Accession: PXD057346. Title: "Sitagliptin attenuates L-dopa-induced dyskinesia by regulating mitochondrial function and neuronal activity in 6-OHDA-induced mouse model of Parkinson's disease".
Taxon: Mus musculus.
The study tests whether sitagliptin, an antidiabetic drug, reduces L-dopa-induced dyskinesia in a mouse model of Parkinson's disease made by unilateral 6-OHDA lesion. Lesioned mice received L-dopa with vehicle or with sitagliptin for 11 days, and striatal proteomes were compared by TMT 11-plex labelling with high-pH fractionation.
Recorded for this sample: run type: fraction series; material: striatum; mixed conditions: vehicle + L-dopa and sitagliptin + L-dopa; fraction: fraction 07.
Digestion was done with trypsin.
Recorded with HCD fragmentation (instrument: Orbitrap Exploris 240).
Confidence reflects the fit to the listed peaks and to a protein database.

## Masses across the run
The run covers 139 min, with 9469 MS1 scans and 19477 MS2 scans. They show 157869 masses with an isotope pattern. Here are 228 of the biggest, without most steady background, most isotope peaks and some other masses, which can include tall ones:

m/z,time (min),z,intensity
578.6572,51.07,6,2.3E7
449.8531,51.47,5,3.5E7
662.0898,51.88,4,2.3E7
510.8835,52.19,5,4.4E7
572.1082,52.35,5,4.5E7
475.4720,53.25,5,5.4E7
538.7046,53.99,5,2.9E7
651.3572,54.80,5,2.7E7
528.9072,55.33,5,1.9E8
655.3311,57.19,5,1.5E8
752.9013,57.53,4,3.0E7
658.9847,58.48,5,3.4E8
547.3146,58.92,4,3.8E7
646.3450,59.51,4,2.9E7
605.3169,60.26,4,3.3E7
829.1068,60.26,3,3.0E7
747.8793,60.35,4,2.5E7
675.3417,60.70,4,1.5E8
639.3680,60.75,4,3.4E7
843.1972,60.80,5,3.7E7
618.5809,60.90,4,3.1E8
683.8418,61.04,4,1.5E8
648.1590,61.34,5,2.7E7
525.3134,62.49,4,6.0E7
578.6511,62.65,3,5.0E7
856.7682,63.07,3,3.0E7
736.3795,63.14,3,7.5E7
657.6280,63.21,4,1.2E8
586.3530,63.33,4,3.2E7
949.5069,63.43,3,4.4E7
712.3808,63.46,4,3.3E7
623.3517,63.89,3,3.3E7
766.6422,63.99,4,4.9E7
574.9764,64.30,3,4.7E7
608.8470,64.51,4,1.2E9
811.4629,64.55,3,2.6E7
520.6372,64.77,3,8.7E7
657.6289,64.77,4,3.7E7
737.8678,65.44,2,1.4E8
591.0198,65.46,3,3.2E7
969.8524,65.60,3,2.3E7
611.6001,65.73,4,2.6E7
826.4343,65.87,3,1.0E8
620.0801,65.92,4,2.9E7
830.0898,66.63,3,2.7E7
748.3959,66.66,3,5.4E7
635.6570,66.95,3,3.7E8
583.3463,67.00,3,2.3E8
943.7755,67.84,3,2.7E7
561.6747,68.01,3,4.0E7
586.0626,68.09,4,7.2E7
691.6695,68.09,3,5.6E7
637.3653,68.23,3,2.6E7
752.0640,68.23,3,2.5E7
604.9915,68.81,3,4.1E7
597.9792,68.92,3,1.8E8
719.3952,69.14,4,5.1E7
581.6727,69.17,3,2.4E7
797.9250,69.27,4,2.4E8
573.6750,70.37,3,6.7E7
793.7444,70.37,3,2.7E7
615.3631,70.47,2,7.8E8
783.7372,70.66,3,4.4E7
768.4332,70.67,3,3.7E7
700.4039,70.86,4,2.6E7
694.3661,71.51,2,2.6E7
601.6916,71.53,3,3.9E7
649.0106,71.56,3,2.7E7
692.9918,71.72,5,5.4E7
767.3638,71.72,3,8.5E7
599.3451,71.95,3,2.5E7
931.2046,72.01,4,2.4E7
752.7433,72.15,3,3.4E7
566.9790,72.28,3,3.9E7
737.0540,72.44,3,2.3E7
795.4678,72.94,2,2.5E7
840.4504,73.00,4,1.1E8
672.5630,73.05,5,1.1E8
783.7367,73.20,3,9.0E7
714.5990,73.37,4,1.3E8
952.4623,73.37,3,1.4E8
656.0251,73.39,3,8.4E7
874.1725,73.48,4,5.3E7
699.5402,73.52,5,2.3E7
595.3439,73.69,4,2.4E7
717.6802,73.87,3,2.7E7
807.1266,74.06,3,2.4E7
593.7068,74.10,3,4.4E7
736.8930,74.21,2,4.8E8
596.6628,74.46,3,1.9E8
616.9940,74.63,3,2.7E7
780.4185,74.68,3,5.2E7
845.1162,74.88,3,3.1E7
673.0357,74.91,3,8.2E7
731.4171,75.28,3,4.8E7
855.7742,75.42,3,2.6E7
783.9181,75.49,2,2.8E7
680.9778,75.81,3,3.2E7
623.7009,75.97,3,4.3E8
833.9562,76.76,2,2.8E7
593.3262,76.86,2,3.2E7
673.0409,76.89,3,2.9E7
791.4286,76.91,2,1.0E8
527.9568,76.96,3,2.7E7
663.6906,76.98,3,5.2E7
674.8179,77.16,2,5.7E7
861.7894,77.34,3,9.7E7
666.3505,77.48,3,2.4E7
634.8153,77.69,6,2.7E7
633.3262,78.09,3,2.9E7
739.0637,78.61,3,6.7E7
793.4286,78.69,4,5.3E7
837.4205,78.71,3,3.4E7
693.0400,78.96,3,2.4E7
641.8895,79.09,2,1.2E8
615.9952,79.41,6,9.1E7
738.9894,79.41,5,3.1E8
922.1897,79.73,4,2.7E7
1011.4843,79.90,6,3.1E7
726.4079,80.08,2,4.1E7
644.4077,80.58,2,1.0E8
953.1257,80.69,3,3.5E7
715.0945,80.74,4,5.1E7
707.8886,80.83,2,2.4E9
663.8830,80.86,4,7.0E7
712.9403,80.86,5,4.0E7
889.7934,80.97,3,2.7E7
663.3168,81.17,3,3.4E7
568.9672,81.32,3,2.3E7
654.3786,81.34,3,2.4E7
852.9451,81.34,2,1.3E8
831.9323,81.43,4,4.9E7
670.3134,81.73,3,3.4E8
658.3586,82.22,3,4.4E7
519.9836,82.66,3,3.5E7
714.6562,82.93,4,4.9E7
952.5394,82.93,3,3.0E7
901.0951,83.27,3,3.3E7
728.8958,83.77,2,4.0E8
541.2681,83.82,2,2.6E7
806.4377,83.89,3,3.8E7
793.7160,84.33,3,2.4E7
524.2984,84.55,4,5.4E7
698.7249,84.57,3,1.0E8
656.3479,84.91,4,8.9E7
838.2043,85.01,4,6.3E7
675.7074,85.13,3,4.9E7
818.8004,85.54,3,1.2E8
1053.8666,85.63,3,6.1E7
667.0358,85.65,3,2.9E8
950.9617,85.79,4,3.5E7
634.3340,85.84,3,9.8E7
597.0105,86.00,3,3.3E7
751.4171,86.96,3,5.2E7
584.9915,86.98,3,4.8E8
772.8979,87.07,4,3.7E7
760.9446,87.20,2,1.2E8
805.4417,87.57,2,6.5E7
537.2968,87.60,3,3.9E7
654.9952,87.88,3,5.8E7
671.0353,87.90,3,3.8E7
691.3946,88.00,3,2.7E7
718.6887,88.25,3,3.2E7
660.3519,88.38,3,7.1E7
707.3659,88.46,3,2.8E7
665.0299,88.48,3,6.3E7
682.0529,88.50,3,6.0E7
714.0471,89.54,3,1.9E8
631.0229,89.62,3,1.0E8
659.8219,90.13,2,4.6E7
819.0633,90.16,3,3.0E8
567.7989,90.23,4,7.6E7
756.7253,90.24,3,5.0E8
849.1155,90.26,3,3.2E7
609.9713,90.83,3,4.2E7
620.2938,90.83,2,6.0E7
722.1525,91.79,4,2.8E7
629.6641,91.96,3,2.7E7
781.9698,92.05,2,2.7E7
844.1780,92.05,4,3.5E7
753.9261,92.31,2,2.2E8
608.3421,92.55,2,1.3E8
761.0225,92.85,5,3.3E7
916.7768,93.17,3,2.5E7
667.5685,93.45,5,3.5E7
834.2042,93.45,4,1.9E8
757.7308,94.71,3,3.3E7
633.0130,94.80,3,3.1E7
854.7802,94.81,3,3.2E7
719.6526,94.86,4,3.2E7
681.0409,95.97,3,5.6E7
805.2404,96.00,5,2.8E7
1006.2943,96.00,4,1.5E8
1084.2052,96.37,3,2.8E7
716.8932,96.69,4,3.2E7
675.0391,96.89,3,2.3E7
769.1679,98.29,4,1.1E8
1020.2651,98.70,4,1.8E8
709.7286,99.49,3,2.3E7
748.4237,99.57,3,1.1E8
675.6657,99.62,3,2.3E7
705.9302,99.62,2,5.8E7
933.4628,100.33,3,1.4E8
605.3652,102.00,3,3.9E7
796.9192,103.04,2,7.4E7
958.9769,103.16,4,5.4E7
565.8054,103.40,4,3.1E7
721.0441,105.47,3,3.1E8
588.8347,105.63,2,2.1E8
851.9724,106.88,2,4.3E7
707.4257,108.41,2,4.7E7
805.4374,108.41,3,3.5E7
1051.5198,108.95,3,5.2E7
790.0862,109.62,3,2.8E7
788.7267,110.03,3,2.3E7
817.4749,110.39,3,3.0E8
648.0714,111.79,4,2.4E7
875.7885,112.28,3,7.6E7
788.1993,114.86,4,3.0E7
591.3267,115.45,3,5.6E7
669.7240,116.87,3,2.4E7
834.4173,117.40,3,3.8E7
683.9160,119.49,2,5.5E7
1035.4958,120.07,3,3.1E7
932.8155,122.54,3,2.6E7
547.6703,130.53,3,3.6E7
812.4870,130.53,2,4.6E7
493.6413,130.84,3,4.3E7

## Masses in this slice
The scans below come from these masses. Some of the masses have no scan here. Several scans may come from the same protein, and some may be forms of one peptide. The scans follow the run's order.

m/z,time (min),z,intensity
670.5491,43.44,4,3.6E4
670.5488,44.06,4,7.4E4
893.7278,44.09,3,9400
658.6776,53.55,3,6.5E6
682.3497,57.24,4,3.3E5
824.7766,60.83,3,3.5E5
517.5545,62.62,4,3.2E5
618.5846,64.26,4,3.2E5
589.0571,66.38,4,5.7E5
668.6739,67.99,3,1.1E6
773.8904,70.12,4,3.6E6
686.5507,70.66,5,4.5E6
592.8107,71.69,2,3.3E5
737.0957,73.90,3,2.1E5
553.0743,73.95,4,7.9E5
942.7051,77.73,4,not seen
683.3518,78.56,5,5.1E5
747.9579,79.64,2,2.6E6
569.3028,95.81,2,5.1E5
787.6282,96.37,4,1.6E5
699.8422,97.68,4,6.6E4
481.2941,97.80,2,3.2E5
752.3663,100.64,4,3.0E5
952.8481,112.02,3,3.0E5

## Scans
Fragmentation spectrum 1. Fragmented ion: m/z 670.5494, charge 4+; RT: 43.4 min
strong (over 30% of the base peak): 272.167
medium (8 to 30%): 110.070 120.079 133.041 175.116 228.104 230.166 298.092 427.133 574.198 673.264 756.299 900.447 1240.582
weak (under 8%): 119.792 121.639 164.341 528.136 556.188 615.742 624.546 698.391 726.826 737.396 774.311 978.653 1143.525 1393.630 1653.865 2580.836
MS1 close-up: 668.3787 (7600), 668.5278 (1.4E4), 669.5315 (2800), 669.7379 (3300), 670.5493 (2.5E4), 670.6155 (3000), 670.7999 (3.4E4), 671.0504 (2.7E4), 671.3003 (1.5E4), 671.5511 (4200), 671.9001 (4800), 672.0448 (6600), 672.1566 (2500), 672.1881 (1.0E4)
Peptide: C[Carbamidomethyl]HEFVTFSC[Carbamidomethyl]PGADK[TMT6plex]GPASDDPR
Probability: 90%
From: Protein kinase C beta type (Prkcb, P68404)
Peak identities: y(2)+ = 272.167, a(1)+ = 133.041, b(4)+ = 574.198, imm(F) = 120.079, b(6)-H2O+ = 756.299, b(3)+ = 427.133, y(1)+ = 175.116, b(2)+ = 298.092, b(5)+ = 673.264, whole tag = 230.166, imm(H) = 110.070, b(6)+ = 774.311, b(4)-H2O+ = 556.188, int. PGADK[TMT6plex] = 698.391

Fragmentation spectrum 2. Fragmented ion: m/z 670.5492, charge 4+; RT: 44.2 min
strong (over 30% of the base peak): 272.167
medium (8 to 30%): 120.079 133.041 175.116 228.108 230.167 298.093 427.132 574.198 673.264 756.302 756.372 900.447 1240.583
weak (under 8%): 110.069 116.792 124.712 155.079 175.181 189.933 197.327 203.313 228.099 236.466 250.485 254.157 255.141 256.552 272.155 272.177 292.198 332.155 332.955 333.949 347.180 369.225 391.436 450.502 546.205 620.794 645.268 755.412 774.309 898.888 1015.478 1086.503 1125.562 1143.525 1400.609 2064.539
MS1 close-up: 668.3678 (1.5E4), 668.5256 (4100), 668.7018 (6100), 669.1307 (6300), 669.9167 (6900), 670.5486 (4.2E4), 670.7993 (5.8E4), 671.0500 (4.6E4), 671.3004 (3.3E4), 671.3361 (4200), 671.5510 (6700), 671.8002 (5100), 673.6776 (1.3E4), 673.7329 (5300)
Same precursor as scan 1. The peaks in common include that scan's b(2)+, b(3)+, b(4)+, b(5)+, b(6)+, y(1)+ and y(2)+.
Peptide: C[Carbamidomethyl]HEFVTFSC[Carbamidomethyl]PGADK[TMT6plex]GPASDDPR
Probability: 90%
From: Protein kinase C beta type (Prkcb, P68404)
Peak identities: y(2)+ = 272.167, imm(F) = 120.079, b(3)+ = 427.132, y(1)+ = 175.116, b(2)+ = 298.093, b(5)+ = 673.264, b(6)-H2O+ = 756.302, b(4)+ = 574.198, a(1)+ = 133.041, whole tag = 230.167, y(13)++ = 756.372, b(6)+ = 774.309, y(2)-NH3+ = 255.141, int. PGADK[TMT6plex]G = 755.412, a(4)+ = 546.205, int. PG = 155.079, imm(H) = 110.069, y(2)-H2O+ = 254.157, a(5)+ = 645.268

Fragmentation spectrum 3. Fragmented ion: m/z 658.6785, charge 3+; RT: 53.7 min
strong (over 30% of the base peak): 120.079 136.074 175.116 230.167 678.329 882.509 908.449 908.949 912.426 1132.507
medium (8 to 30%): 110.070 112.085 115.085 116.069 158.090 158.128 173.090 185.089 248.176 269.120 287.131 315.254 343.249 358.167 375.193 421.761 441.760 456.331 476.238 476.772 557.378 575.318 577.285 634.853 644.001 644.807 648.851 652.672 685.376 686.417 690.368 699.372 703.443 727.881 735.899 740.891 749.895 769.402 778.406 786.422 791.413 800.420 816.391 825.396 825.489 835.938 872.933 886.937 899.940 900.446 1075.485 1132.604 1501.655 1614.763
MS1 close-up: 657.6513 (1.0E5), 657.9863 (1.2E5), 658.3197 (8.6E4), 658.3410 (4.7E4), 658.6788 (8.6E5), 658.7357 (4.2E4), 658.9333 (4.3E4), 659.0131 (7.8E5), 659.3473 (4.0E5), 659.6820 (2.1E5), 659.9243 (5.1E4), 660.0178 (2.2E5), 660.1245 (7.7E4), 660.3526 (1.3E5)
Peptide: [TMT6plex]-ILTERGYSFTTTAER
Probability: 99%
From: Actin, cytoplasmic 2 (Actg1, P63260) (or a close relative)
Peak identities: y(1)+ = 175.116, whole tag = 230.167, y(10)+ = 1132.507, imm(Y) = 136.074, y(8)+ = 912.426, b(6)-NH3+ = 882.509, y(6)+ = 678.329, imm(F) = 120.079, y(7)+ = 825.396, b(1)+ = 343.249, y(5)+ = 577.285, y(14)++ = 816.391, b(2)+ = 456.331, b(4)+ = 686.417, b(12)-H2O++ = 791.413, b(9)++ = 648.851, b(3)+ = 557.378, b(12)++ = 800.420, y(1)-NH3+ = 158.090, b(8)++ = 575.318, y(11)++ = 644.807, b(10)++ = 699.372, imm(R-NH3) = 112.085, b(5)-NH3+ = 825.489, b(11)++ = 749.895, a(1)+ = 315.254, b(11)-H2O++ = 740.891, b(10)-H2O++ = 690.368, b(5)++ = 421.761, y(4)+ = 476.238, b(6)-NH3++ = 441.760, y(9)+ = 1075.485, b(13)++ = 835.938, y(3)+ = 375.193, y(13)-NH3+ = 1501.655, y(2)-NH3+ = 287.131, b(8)-NH3+ = 1132.604, y(3)-NH3+ = 358.167, parent-H2O+++ = 652.672, int. TA = 173.090

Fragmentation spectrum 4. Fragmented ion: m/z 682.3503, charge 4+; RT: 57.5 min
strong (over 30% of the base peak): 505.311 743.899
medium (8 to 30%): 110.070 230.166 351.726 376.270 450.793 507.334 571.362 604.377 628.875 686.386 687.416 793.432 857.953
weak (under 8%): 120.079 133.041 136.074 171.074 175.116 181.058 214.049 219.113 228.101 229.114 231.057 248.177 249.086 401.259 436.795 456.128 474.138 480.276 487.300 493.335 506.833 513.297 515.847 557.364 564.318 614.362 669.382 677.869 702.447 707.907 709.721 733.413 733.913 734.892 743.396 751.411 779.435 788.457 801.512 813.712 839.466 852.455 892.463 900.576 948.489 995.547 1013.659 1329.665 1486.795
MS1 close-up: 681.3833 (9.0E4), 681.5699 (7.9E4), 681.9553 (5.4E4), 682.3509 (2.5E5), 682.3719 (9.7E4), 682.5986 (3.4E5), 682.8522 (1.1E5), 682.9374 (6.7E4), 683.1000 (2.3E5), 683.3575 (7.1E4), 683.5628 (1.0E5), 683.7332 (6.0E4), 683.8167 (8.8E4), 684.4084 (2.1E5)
Peptide: [TMT6plex]-K[TMT6plex]DVVIQDDDVEC[Carbamidomethyl]TM[Oxidation]VEK[TMT6plex]
Probability: 99%
From: Protein kinase C beta type (Prkcb, P68404) (or a close relative)
Peak identities: b(9)++ = 743.899, y(2)+ = 505.311, y(3)+ = 604.377, b(4)++ = 450.793, b(5)++ = 507.334, y(1)+ = 376.270, b(6)++ = 571.362, whole tag = 230.166, b(8)++ = 686.386, b(10)++ = 793.432, b(7)++ = 628.875, b(2)++ = 351.726, y(4)-CH4SO+ = 687.416, b(11)++ = 857.953, b(4)+ = 900.576, imm(C(cam)) = 133.041, b(3)++ = 401.259, y(2)-H2O+ = 487.300, b(9)-H2O++ = 734.892, y(5)-CH4SO+ = 788.457, y(4)+ = 751.411, b(3)+ = 801.512, b(5)+ = 1013.659, b(2)+ = 702.447, y(6)-CH4SO+ = 948.489, y(5)+ = 852.455, b(9)+ = 1486.795, int. TM[Oxidation] = 249.086, int. QDDD = 474.138, b(8)-NH3++ = 677.869, int. DD = 231.057, int. VE = 229.114

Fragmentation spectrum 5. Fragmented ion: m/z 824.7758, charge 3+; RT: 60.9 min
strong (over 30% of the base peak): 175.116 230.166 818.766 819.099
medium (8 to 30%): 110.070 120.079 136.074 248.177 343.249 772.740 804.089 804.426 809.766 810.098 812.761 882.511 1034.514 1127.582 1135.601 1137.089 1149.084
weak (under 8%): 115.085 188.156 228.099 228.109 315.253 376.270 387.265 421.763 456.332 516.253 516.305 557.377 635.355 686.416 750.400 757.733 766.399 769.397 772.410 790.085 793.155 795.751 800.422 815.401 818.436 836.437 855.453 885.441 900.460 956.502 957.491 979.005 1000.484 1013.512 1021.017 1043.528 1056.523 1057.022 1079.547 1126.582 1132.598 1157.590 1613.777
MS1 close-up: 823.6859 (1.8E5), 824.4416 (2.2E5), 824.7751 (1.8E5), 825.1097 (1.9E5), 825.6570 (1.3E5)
Peptide: [TMT6plex]-ILTERGYSFTTTAEREIVR as its M+1 isotope
Probability: 99%
From: Actin, cytoplasmic 2 (Actg1, P63260) (or a close relative)
Peak identities: parent-NH3+++ M+1 = 819.099, parent-NH3+++ = 818.766, y(1)+ = 175.116, whole tag = 230.166, imm(Y) = 136.074, b(1)+ = 343.249, imm(F) = 120.079, b(16)-NH3++ = 1034.514, b(6)-NH3+ = 882.511, y(18)-NH3++ M+1 = 1057.022, parent-H2O+++ = 818.436, y(4)+ = 516.305, b(4)+ = 686.416, y(3)+ = 387.265, a(1)+ = 315.253, y(14)++ = 815.401, y(8)-NH3+ = 956.502, b(2)+ = 456.332, b(14)++ = 900.460, y(7)-NH3+ = 855.453, b(3)+ = 557.377, y(18)-NH3++ = 1056.523, b(8)-NH3+ = 1132.598, b(12)++ = 800.422, b(5)++ = 421.763

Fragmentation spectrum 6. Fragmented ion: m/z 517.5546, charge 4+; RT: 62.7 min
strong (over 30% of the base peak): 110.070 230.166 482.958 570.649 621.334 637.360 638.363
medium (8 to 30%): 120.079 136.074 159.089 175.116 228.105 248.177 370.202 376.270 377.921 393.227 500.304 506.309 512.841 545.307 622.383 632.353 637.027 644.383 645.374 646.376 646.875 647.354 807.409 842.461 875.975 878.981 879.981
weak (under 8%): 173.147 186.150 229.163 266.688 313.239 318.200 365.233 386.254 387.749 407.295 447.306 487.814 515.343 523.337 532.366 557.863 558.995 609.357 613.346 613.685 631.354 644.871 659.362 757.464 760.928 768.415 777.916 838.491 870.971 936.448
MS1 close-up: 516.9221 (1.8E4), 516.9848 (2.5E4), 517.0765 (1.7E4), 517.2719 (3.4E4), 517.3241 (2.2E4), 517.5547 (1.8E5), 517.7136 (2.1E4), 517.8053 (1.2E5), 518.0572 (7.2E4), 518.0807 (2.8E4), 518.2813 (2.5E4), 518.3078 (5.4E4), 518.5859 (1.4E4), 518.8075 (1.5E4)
Peptide: [TMT6plex]-YIDWEK[TMT6plex]LERK[TMT6plex]
Probability: 99%
From: Protein kinase C beta type (Prkcb, P68404)
Peak identities: whole tag = 230.166, b(3)+ = 621.334, y(7)+++ = 482.958, y(1)+ = 376.270, imm(W) = 159.089, imm(Y) = 136.074, b(6)++ = 647.354, b(2)+ = 506.309, b(1)+ = 393.227, y(5)+++ = 377.921, b(4)+ = 807.409, y(3)-NH3+ = 644.383, y(6)-NH3++ = 622.383, y(5)-NH3++ = 557.863, y(9)+++ = 558.995, a(1)+ = 365.233, y(4)-NH3+ = 757.464, y(2)-NH3+ = 515.343, y(4)++ = 387.749, b(5)+ = 936.448, y(2)++ = 266.688, b(8)++ = 768.415, y(2)+ = 532.366

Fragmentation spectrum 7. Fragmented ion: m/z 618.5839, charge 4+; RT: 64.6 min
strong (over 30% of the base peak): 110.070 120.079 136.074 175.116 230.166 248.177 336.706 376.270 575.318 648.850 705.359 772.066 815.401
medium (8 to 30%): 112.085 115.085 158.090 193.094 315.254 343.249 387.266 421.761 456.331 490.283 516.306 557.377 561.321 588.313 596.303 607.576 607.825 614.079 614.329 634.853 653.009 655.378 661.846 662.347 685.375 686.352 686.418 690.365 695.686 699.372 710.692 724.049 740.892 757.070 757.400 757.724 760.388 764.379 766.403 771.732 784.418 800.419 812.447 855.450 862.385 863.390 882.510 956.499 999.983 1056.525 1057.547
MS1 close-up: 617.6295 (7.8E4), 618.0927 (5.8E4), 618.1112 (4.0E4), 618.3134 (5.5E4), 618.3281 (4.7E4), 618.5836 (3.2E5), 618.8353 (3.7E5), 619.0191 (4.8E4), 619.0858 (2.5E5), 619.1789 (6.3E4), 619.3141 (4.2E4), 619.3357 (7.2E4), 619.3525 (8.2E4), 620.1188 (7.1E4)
Compared with scan 3, this peptide measures about 497.29 Da heavier. The peaks in common include that scan's b(3)+, b(4)+, b(5)++, b(8)++, b(9)++, b(10)++, b(12)++ and y(1)+.
Peptide: [TMT6plex]-ILTERGYSFTTTAEREIVR
Probability: 99%
From: Actin, cytoplasmic 2 (Actg1, P63260) (or a close relative)
Peak identities: y(1)+ = 175.116, imm(F) = 120.079, imm(Y) = 136.074, whole tag = 230.166, y(14)++ = 815.401, b(8)++ = 575.318, y(12)++ = 705.359, y(5)++ = 336.706, b(9)++ = 648.850, b(1)+ = 343.249, b(16)+++ = 695.686, y(6)-NH3+ = 784.418, y(4)+ = 516.306, y(3)+ = 387.266, y(9)-NH3+ = 1057.547, y(5)-NH3+ = 655.378, y(7)-NH3+ = 855.450, y(8)-NH3+ = 956.499, b(18)+++ = 766.403, b(2)+ = 456.331, b(3)+ = 557.377, parent-NH3++++ = 614.329, b(6)-NH3+ = 882.510, b(11)-H2O++ = 740.892, y(10)++ = 588.313, a(1)+ = 315.254, b(10)-H2O++ = 690.365, y(17)-NH3++ = 999.983, y(11)++ M+1 = 662.347, y(11)++ = 661.846, b(10)++ = 699.372, b(4)+ = 686.418, b(5)++ = 421.761, b(12)++ = 800.419, y(1)-NH3+ = 158.090, y(18)-NH3++ = 1056.525, imm(R-NH3) = 112.085, parent-H2O++++ = 614.079

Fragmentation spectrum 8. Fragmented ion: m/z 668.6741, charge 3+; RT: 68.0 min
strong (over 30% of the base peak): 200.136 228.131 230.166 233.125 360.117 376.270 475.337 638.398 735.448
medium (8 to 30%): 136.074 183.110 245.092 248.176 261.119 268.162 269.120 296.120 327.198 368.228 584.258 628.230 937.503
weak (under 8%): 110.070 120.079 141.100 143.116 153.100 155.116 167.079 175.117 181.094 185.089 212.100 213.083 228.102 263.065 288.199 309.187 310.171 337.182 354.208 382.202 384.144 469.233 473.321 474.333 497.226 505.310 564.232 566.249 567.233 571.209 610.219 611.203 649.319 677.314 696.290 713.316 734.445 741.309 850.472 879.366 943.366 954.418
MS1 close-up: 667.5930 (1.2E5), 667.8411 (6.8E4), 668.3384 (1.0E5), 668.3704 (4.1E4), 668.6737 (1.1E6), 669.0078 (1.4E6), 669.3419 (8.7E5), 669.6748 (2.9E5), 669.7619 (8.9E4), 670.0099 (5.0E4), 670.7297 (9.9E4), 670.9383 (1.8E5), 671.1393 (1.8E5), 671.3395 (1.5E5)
Peptide: NLVPM[Oxidation]DPNGLSDPYVK[TMT6plex]
Probability: 95%
From: Protein kinase C beta type (Prkcb, P68404)
Peak identities: y(4)+ = 735.448, y(1)+ = 376.270, y(2)+ = 475.337, a(2)+ = 200.136, y(3)+ = 638.398, b(2)+ = 228.131, int. PM[Oxidation]D = 360.117, whole tag = 230.166, int. PY-CO = 233.125, b(3)+ = 327.198, int. PM[Oxidation]DPNG = 628.230, imm(Y) = 136.074, int. PY = 261.119, y(4)++ = 368.228, y(6)+ = 937.503, int. PM[Oxidation] = 245.092, int. PNG = 269.120, int. PNGLSD = 584.258, int. PM[Oxidation]DPN = 571.209, int. PN = 212.100, y(5)+ = 850.472, int. DP-CO = 185.089, int. PNGLS = 469.233, b(3)-NH3+ = 310.171, b(3)-H2O+ = 309.187, int. PNGL = 382.202, int. DPNG = 384.144, int. DP = 213.083, int. M[Oxidation]D = 263.065, b(9)+ = 954.418

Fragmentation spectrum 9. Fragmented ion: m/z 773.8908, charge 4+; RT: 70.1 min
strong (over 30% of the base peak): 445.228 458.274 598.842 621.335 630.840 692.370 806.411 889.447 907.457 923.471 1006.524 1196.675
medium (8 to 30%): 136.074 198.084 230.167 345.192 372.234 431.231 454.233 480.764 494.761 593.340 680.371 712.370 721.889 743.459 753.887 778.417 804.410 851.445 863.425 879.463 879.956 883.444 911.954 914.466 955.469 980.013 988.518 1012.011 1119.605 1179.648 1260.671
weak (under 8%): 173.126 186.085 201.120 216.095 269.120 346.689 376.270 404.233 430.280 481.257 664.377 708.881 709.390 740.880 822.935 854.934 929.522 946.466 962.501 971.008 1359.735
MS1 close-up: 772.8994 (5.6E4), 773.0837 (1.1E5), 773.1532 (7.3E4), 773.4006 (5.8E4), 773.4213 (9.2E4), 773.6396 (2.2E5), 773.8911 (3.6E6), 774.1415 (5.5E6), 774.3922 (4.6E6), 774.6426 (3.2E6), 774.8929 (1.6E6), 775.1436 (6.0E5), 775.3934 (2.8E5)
Peptide: [TMT6plex]-DLYANTVLSGGTTM[Oxidation]YPGIADRM[Oxidation]QK[TMT6plex]
Probability: 50%
Alternative assignments: [TMT6plex]-DLYANTVLSGGTTM[Oxidation]YPGLADRM[Oxidation]QK[TMT6plex] - 50%
From: Actin, cytoplasmic 2 (Actg1, P63260) (or a close relative)
Peak identities (top candidate): b(4)+ = 692.370, b(5)+ = 806.411, b(6)+ = 907.457, b(3)+ = 621.335, b(6)-H2O+ = 889.447, y(9)-CH4SO++ = 598.842, y(9)++ = 630.840, b(7)+ = 1006.524, y(9)-CH4SO+ = 1196.675, b(2)+ = 458.274, y(10)-CH4SO++ = 680.371, int. NT-H2O = 198.084, a(6)+ = 879.463, y(10)++ = 712.370, whole tag = 230.167, b(7)-H2O+ = 988.518, imm(Y) = 136.074, b(1)+ = 345.192, y(4)-CH4SO++ = 372.234, b(8)+ = 1119.605, a(5)+ = 778.417, a(3)+ = 593.340, y(4)-CH4SO+ = 743.459, y(9)+ = 1260.671, int. AN = 186.085, y(1)+ = 376.270, y(4)++ = 404.233, int. NT = 216.095, a(4)+ = 664.377, int. TV-CO = 173.126, int. TV = 201.120, y(10)-CH4SO+ = 1359.735, y(6)-CH4SO+ = 929.522, a(2)+ = 430.280

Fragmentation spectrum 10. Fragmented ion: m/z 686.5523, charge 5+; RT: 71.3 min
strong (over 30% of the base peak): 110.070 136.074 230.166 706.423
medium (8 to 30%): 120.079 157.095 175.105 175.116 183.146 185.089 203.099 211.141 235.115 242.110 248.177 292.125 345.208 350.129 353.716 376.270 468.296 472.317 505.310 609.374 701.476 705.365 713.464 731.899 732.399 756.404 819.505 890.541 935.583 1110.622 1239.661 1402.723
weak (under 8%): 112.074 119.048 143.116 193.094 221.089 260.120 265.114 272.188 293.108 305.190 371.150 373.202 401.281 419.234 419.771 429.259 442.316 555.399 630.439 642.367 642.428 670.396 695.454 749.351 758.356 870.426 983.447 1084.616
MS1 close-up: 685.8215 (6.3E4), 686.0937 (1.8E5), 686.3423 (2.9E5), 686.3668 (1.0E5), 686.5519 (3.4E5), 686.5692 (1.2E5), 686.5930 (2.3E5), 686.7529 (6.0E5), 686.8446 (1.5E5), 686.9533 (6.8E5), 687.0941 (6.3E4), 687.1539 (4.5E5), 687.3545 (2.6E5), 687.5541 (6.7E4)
Peptide: [TMT6plex]-TTGIVM[Oxidation]DSGDGVTHTVPIYEGYALPHAILR
Probability: 90%
From: Actin, cytoplasmic 2 (Actg1, P63260) (or a close relative)
Peak identities: imm(Y) = 136.074, y(6)+ = 706.423, whole tag = 230.166, imm(H) = 110.070, int. PI-CO = 183.146, int. PH = 235.115, y(10)+ = 1110.622, y(8)+ = 890.541, int. PI = 211.141, y(6)++ = 353.716, y(4)+ = 472.317, int. GYA = 292.125, y(11)+ = 1239.661, y(1)+ = 175.116, y(5)+ = 609.374, y(12)+ = 1402.723, int. GV = 157.095, y(7)+ = 819.505, int. YEG = 350.129, y(5)++ = 305.190, int. ALPH = 419.234, int. YE = 293.108, int. GY = 221.089, int. GY-CO = 193.094, y(3)+ = 401.281, int. YE-CO = 265.114

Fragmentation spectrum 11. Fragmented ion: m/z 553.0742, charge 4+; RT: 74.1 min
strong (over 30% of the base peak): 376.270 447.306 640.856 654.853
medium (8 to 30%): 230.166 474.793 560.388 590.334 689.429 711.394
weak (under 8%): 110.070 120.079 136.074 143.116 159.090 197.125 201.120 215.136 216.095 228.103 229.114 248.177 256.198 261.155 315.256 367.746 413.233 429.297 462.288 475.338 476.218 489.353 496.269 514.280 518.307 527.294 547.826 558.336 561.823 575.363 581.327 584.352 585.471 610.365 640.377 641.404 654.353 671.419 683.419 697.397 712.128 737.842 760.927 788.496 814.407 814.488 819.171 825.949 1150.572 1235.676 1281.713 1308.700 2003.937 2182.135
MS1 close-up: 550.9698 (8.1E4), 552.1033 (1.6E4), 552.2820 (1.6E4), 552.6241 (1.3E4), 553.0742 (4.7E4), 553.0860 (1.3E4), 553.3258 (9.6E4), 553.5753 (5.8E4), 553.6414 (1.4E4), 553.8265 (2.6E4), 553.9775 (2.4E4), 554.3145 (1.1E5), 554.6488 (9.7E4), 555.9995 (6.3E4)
Peptide: [TMT6plex]-FK[TMT6plex]VDSSGEIVELAK[TMT6plex]
Probability: 99%
From: MYG1 exonuclease (Myg1, Q9JK81)
Peak identities: b(8)++ = 654.853, y(2)+ = 447.306, y(1)+ = 376.270, b(9)++ = 711.394, b(7)++ = 590.334, y(3)+ = 560.388, y(4)+ = 689.429, b(4)++ = 474.793, whole tag = 230.166, b(8)+ = 1308.700, imm(F) = 120.079, b(6)++ = 561.823, int. VE = 229.114, y(4)-H2O+ = 671.419, b(5)++ = 518.307, b(7)-H2O++ = 581.327, int. VE-CO = 201.120, y(5)+ = 788.496, b(10)++ = 760.927, b(2)++ = 367.746, int. VELA = 413.233, y(2)-H2O+ = 429.297

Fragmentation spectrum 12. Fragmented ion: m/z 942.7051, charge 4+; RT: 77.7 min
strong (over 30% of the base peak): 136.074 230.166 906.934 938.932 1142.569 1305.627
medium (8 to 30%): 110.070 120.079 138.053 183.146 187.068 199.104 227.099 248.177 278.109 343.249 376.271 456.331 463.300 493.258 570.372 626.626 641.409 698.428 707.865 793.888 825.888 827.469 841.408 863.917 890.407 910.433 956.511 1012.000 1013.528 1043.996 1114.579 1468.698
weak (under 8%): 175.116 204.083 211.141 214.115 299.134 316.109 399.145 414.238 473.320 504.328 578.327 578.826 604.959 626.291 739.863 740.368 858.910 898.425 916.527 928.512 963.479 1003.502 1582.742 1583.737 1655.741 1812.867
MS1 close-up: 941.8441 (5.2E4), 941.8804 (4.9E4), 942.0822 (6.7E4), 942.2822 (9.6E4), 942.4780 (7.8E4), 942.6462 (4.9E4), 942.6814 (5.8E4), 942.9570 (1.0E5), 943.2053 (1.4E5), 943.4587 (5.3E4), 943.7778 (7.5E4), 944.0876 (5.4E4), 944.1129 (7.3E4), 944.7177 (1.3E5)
Peptide: [TMT6plex]-LLNQEEGEYYNVPIPEGDEEGNM[Oxidation]ELRQK[TMT6plex]
Probability: 99%
From: a variant or close relative of Protein kinase C beta type (Prkcb, P68404)
Peak identities: imm(Y) = 136.074, y(14)-CH4SO++ = 906.934, b(8)+ = 1142.569, whole tag = 230.166, y(14)++ = 938.932, b(9)+ = 1305.627, y(16)-CH4SO++ = 1012.000, b(6)+ = 956.511, int. PI-CO = 183.146, b(5)+ = 827.469, b(4)+ = 698.428, b(7)+ = 1013.528, b(3)+ = 570.372, y(12)-CH4SO++ = 793.888, y(16)++ = 1043.996, y(1)+ = 376.271, b(1)+ = 343.249, y(12)++ = 825.888, int. EG = 187.068, y(10)-CH4SO++ = 707.865, a(8)+ = 1114.579, b(2)+ = 456.331, y(14)+++ M+1 = 626.626, int. YN = 278.109, int. PE = 227.099, y(13)++ = 890.407, b(10)+ = 1468.698, int. PE-CO = 199.104, int. PI = 211.141, y(14)-CH4SO+ = 1812.867, a(6)+ = 928.512, y(14)+++ = 626.291, b(11)+ M+1 = 1583.737, int. PEGD = 399.145, y(2)+ = 504.328, y(10)++ M+1 = 740.368, int. EEG = 316.109, b(11)+ = 1582.742, y(10)++ = 739.863, int. NV = 214.115

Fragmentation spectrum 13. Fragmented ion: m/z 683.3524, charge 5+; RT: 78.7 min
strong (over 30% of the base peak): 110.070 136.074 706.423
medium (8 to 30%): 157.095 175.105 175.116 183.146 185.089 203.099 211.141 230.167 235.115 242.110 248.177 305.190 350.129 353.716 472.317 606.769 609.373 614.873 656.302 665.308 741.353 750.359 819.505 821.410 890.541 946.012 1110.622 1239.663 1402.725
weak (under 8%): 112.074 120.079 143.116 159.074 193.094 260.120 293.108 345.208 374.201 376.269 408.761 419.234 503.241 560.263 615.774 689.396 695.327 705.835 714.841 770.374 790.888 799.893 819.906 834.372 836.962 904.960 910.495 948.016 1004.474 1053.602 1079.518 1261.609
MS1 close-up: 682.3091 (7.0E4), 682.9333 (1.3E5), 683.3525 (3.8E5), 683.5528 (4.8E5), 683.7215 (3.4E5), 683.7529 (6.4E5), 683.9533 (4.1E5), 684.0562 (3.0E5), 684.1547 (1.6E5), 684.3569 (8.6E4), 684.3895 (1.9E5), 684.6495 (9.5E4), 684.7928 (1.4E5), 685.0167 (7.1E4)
Against scan 10, this peptide measures about 16.00 Da lighter. Shared peaks include that scan's y(5)++, y(6)+, y(6)++, y(7)+, y(8)+, y(10)+, y(11)+ and y(12)+.
Peptide: [TMT6plex]-TTGIVMDSGDGVTHTVPIYEGYALPHAILR
Probability: 90%
From: Actin, cytoplasmic 2 (Actg1, P63260) (or a close relative)
Peak identities: y(6)+ = 706.423, imm(Y) = 136.074, imm(H) = 110.070, int. PI-CO = 183.146, y(8)+ = 890.541, y(6)++ = 353.716, y(10)+ = 1110.622, y(7)+ = 819.505, int. PI = 211.141, y(5)++ = 305.190, y(4)+ = 472.317, whole tag = 230.167, y(5)+ = 609.373, y(11)+ = 1239.663, y(12)+ = 1402.725, int. PH = 235.115, int. GV = 157.095, y(1)+ = 175.116, int. YEG = 350.129, int. PIYEG = 560.263, y(9)+ = 1053.602, y(6)-NH3+ = 689.396, int. PIYE = 503.241, int. PIY = 374.201, int. YE = 293.108, int. TG = 159.074, int. ALPH = 419.234

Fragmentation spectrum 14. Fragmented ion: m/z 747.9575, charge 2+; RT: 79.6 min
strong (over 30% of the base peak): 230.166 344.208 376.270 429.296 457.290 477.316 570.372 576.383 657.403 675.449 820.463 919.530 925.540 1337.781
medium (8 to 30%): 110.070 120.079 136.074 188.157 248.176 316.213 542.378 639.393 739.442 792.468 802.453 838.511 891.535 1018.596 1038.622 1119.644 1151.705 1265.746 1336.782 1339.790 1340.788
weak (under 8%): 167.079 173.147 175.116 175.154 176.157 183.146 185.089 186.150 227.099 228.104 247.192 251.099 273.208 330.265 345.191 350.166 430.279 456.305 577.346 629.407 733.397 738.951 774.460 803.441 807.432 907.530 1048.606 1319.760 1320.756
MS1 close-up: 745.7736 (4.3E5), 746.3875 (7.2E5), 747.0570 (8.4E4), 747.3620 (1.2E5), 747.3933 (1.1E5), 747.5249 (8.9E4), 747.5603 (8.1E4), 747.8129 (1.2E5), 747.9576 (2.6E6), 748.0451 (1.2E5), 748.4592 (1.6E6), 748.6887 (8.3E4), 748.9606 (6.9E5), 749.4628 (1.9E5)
Peptide: [TMT6plex]-NLISYVVTK[TMT6plex]
Probability: 99%
From: LETM1 domain-containing protein 1 (Letmd1, Q924L1)
Peak identities: b(2)+ = 457.290, whole tag = 230.166, b(1)+ = 344.208, y(6)+ = 925.540, b(3)+ = 570.372, y(2)+ = 477.316, y(3)+ = 576.383, b(6)+ = 919.530, b(4)+ = 657.403, b(5)+ = 820.463, y(1)+ = 376.270, a(2)+ = 429.296, y(4)+ = 675.449, y(7)+ = 1038.622, y(5)+ = 838.511, b(7)+ = 1018.596, b(5)-H2O+ = 802.453, a(5)+ = 792.468, a(3)+ = 542.378, a(1)+ = 316.213, imm(Y) = 136.074, b(4)-H2O+ = 639.393, y(8)+ = 1151.705, parent-NH3++ = 739.442, b(8)+ = 1119.644, a(6)+ = 891.535, int. SYV = 350.166, int. SY = 251.099, parent-H2O++ = 738.951, a(4)+ = 629.407, y(6)-H2O+ = 907.530, b(5)-NH3+ = 803.441

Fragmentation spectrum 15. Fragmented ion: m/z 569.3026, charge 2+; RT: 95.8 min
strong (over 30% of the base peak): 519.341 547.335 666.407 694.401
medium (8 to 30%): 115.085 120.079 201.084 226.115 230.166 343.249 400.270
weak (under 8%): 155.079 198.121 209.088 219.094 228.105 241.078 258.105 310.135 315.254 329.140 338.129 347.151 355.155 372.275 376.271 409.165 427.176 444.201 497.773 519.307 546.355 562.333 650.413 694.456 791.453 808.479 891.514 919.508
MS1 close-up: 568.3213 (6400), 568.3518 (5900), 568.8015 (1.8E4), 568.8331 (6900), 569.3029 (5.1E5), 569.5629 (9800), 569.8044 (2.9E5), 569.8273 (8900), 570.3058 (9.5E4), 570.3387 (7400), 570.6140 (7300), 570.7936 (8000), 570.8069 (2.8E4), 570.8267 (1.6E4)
Peptide: [TMT6plex]-LGFFPQEA
Probability: 99%
From: Guanine nucleotide exchange factor for Rab-3A (Rab3il1, Q8VDV3)
Peak identities: b(3)+ = 547.335, b(4)+ = 694.401, a(4)+ = 666.407, a(3)+ = 519.341, imm(F) = 120.079, int. PQ = 226.115, b(2)+ = 400.270, y(2)-H2O+ = 201.084, whole tag = 230.166, b(1)+ = 343.249, int. PQ-CO = 198.121, y(4)-NH3+ = 427.176, a(1)+ = 315.254, int. PQE = 355.155, a(6)+ = 891.514, int. QE = 258.105, y(4)+ = 444.201, y(3)-H2O+ = 329.140, b(6)+ = 919.508, a(2)+ = 372.275, b(5)+ = 791.453, y(3)+ = 347.151, y(2)+ = 219.094

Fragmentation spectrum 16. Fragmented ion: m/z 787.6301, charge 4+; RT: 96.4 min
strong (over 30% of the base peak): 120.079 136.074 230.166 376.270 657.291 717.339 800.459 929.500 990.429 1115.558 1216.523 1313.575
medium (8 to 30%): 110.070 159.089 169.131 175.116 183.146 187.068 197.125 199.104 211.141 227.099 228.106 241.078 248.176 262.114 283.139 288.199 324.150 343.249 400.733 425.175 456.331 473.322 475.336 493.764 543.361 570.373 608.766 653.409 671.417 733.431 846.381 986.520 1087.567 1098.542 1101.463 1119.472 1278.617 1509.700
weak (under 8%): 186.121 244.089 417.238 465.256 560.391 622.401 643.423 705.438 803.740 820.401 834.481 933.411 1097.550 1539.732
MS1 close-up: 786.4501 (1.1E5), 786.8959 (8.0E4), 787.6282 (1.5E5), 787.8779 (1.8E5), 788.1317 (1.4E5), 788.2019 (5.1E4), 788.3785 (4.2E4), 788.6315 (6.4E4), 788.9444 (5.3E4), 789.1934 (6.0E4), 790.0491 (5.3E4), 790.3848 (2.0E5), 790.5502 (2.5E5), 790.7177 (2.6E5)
Peptide: [TMT6plex]-LLSQEEGEYFNVPVPPEGSEGNEELR
Probability: 99%
From: Protein kinase C beta type (Prkcb, P68404)
Peak identities: imm(Y) = 136.074, y(12)++ = 657.291, b(8)+ = 1115.558, imm(F) = 120.079, whole tag = 230.166, y(9)+ = 990.429, y(11)+ = 1216.523, b(5)+ = 800.459, y(12)+ = 1313.575, b(6)+ = 929.500, y(6)+ = 717.339, y(11)++ = 608.766, y(10)+ = 1119.472, b(4)+ = 671.417, y(1)+ = 175.116, b(2)+ = 456.331, b(3)+ = 543.361, b(9)+ = 1278.617, b(7)+ = 986.520, y(2)+ = 288.199, int. VP-CO = 169.131, int. FN = 262.114, int. EG = 187.068, b(1)+ = 343.249, a(8)+ = 1087.567, int. PE-CO = 199.104, int. YFN = 425.175, int. PPE = 324.150, int. PE = 227.099, y(14)+ = 1509.700, int. VP = 197.125, y(7)+ = 846.381, b(8)-NH3+ = 1098.542, b(4)-H2O+ = 653.409, y(10)-H2O+ = 1101.463, int. NE = 244.089, a(4)+ = 643.423, y(8)+ = 933.411, b(8)-H2O+ = 1097.550, b(11)+ = 1539.732, y(3)+ = 417.238

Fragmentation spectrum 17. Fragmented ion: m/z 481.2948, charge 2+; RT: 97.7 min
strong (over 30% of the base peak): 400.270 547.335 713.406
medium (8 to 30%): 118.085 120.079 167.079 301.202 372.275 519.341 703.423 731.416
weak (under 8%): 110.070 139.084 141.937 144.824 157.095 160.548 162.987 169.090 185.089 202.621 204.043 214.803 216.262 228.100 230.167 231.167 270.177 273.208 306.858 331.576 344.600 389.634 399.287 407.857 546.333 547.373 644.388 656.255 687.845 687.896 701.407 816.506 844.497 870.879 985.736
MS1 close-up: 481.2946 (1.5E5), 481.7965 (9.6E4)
Peptide: [TMT6plex]-AVFPSIV
Probability: 98%
From: Actin, cytoplasmic 2 (Actg1, P63260) (or a close relative)
Peak identities: b(3)+ = 547.335, b(2)+ = 400.270, b(5)-H2O+ = 713.406, b(5)+ = 731.416, b(1)+ = 301.202, a(5)+ = 703.423, a(3)+ = 519.341, imm(F) = 120.079, int. PS-H2O = 167.079, a(2)+ = 372.275, y(1)+ = 118.085, whole tag = 230.167, a(1)+ = 273.208, b(4)+ = 644.388, y(2)+ = 231.167, int. PS = 185.089, a(6)+ = 816.506, int. PS-CO = 157.095, b(6)+ = 844.497

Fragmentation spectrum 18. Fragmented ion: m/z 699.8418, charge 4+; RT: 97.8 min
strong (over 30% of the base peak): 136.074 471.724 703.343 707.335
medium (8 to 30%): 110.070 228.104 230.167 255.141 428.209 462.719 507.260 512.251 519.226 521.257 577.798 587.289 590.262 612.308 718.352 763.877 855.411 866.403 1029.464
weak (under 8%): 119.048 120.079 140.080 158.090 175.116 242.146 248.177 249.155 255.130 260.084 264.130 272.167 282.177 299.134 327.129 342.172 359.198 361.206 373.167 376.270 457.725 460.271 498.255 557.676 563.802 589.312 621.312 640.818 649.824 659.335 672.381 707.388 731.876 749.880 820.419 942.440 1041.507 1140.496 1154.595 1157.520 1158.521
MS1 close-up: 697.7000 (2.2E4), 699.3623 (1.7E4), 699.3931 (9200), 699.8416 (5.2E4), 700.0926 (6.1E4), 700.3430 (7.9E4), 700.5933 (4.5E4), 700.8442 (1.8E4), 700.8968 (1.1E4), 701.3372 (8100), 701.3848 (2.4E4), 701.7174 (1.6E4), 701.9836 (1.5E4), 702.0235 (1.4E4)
Peptide: [TMT6plex]-MVEEHSVLSGDILQYYLAC[Carbamidomethyl]SPR
Probability: 99%
From: Protein tweety homolog 3 (Ttyh3, Q6P5F7)
Peak identities: b(11)++ = 707.335, imm(Y) = 136.074, y(6)+ = 703.343, b(6)++ = 471.724, y(5)+ = 590.262, y(7)+ = 866.403, b(6)-H2O++ = 462.719, b(7)-H2O++ = 512.251, b(7)++ = 521.257, b(12)++ = 763.877, y(8)+ = 1029.464, b(4)+ = 718.352, b(8)++ = 577.798, b(5)++ = 428.209, y(4)+ = 519.226, y(2)-NH3+ = 255.141, b(9)-H2O++ = 612.308, b(5)+ = 855.411, imm(H) = 110.070, whole tag = 230.167, b(3)+ = 589.312, y(3)+ = 359.198, y(2)+ = 272.167, b(9)++ = 621.312, y(1)+ = 175.116, b(13)++ = 820.419, b(7)+ = 1041.507, int. LSGD = 373.167, y(3)-NH3+ = 342.172, b(6)+ = 942.440, y(9)+ M+1 = 1158.521, y(9)+ = 1157.520, int. YY-CO = 299.134, b(10)++ = 649.824, int. SGD = 260.084, y(9)-NH3+ = 1140.496, b(10)-H2O++ = 640.818, int. YY = 327.129, b(1)+ = 361.206, int. LQ = 242.146, y(1)-NH3+ = 158.090, b(2)+ = 460.271, b(8)+ = 1154.595

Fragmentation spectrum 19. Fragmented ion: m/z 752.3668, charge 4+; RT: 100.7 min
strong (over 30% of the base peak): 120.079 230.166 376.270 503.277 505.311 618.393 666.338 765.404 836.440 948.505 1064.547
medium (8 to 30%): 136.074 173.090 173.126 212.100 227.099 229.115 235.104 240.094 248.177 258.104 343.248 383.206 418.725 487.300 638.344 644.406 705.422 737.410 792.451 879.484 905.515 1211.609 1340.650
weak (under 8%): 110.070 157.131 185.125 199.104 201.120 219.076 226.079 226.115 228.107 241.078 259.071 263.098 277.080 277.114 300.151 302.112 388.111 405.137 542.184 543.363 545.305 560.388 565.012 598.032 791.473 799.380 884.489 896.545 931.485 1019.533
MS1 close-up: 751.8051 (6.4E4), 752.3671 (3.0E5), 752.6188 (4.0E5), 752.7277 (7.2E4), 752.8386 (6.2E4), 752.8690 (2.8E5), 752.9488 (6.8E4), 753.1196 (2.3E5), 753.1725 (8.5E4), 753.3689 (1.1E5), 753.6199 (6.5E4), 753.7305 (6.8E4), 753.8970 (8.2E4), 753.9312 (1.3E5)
Peptide: [TMT6plex]-LC[Carbamidomethyl]YVALDFEQEM[Oxidation]ATAAS[Dehydrated]SSSLEK[TMT6plex]
Probability: 85%
From: Actin, cytoplasmic 2 (Actg1, P63260) (or a close relative)
Peak identities: y(2)+ = 505.311, b(5)+ = 836.440, imm(F) = 120.079, b(4)+ = 765.404, y(1)+ = 376.270, b(3)+ = 666.338, b(7)+ = 1064.547, whole tag = 230.166, y(7)+ = 948.505, b(2)+ = 503.277, y(3)+ = 618.393, imm(Y) = 136.074, y(4)+ = 705.422, y(5)+ = 792.451, int. AAS[Dehydrated] = 212.100, b(9)+ = 1340.650, b(8)+ = 1211.609, int. EQ = 258.104, a(3)+ = 638.344, y(6)+ = 879.484, a(4)+ = 737.410, int. EQ-H2O = 240.094, int. SL-CO = 173.126, int. DF-CO = 235.104, int. AT = 173.090, y(2)-H2O+ = 487.300, int. LD = 229.115, b(1)+ = 343.248, y(8)+ = 1019.533, int. EM[Oxidation]-H2O = 259.071, int. AL = 185.125, int. ALD = 300.151, int. DF = 263.098, int. SL = 201.120, int. EM[Oxidation] = 277.080, y(7)-NH3+ = 931.485, int. FE = 277.114, int. AL-CO = 157.131, int. M[Oxidation]A = 219.076, int. QEM[Oxidation] = 405.137

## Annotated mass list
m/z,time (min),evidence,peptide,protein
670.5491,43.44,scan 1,C[Carbamidomethyl]HEFVTFSC[Carbamidomethyl]PGADK[TMT6plex]GPASDDPR,Prkcb
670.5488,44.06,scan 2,C[Carbamidomethyl]HEFVTFSC[Carbamidomethyl]PGADK[TMT6plex]GPASDDPR,Prkcb
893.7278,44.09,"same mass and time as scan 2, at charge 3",C[Carbamidomethyl]HEFVTFSC[Carbamidomethyl]PGADK[TMT6plex]GPASDDPR,Prkcb
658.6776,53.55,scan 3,[TMT6plex]-ILTERGYSFTTTAER,Actg1 (or a close relative)
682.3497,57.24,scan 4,[TMT6plex]-K[TMT6plex]DVVIQDDDVEC[Carbamidomethyl]TM[Oxidation]VEK[TMT6plex],Prkcb (or a close relative)
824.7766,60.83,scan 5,[TMT6plex]-ILTERGYSFTTTAEREIVR as its M+1 isotope,Actg1 (or a close relative)
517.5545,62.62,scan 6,[TMT6plex]-YIDWEK[TMT6plex]LERK[TMT6plex],Prkcb
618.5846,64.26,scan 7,[TMT6plex]-ILTERGYSFTTTAEREIVR,Actg1 (or a close relative)
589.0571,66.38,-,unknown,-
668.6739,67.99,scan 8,NLVPM[Oxidation]DPNGLSDPYVK[TMT6plex],Prkcb
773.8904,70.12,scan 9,[TMT6plex]-DLYANTVLSGGTTM[Oxidation]YPGIADRM[Oxidation]QK[TMT6plex] (I or L uncertain),Actg1 (or a close relative)
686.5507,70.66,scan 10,[TMT6plex]-TTGIVM[Oxidation]DSGDGVTHTVPIYEGYALPHAILR,Actg1 (or a close relative)
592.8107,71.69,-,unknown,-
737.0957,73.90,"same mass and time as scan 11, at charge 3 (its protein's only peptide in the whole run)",[TMT6plex]-FK[TMT6plex]VDSSGEIVELAK[TMT6plex],Myg1 (rests on one peptide)
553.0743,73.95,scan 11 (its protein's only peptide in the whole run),[TMT6plex]-FK[TMT6plex]VDSSGEIVELAK[TMT6plex],Myg1 (rests on one peptide)
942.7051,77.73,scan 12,[TMT6plex]-LLNQEEGEYYNVPIPEGDEEGNM[Oxidation]ELRQK[TMT6plex],a variant or close relative of Prkcb
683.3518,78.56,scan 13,[TMT6plex]-TTGIVMDSGDGVTHTVPIYEGYALPHAILR,Actg1 (or a close relative)
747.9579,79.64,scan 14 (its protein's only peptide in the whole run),[TMT6plex]-NLISYVVTK[TMT6plex],Letmd1 (rests on one peptide)
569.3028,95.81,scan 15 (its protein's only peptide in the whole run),[TMT6plex]-LGFFPQEA,Rab3il1 (rests on one peptide)
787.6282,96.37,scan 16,[TMT6plex]-LLSQEEGEYFNVPVPPEGSEGNEELR,Prkcb
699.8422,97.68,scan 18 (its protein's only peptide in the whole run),[TMT6plex]-MVEEHSVLSGDILQYYLAC[Carbamidomethyl]SPR,Ttyh3 (rests on one peptide)
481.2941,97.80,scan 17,[TMT6plex]-AVFPSIV,Actg1 (or a close relative)
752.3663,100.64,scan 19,[TMT6plex]-LC[Carbamidomethyl]YVALDFEQEM[Oxidation]ATAAS[Dehydrated]SSSLEK[TMT6plex],Actg1 (or a close relative)
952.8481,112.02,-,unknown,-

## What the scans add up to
- Scans 1, 2, 4, 6, 8, 12 and 16: 6 peptides of Protein kinase C beta type (Prkcb, P68404) or of its close relatives.
- Scans 3, 5, 7, 9, 10, 13, 17 and 19: 6 peptides of Actin, cytoplasmic 2 (Actg1, P63260). These scans cover residues 29-35, 148-177, 192-210, 216-238 and 292-315 of its 375 residues. Each could also come from a close relative.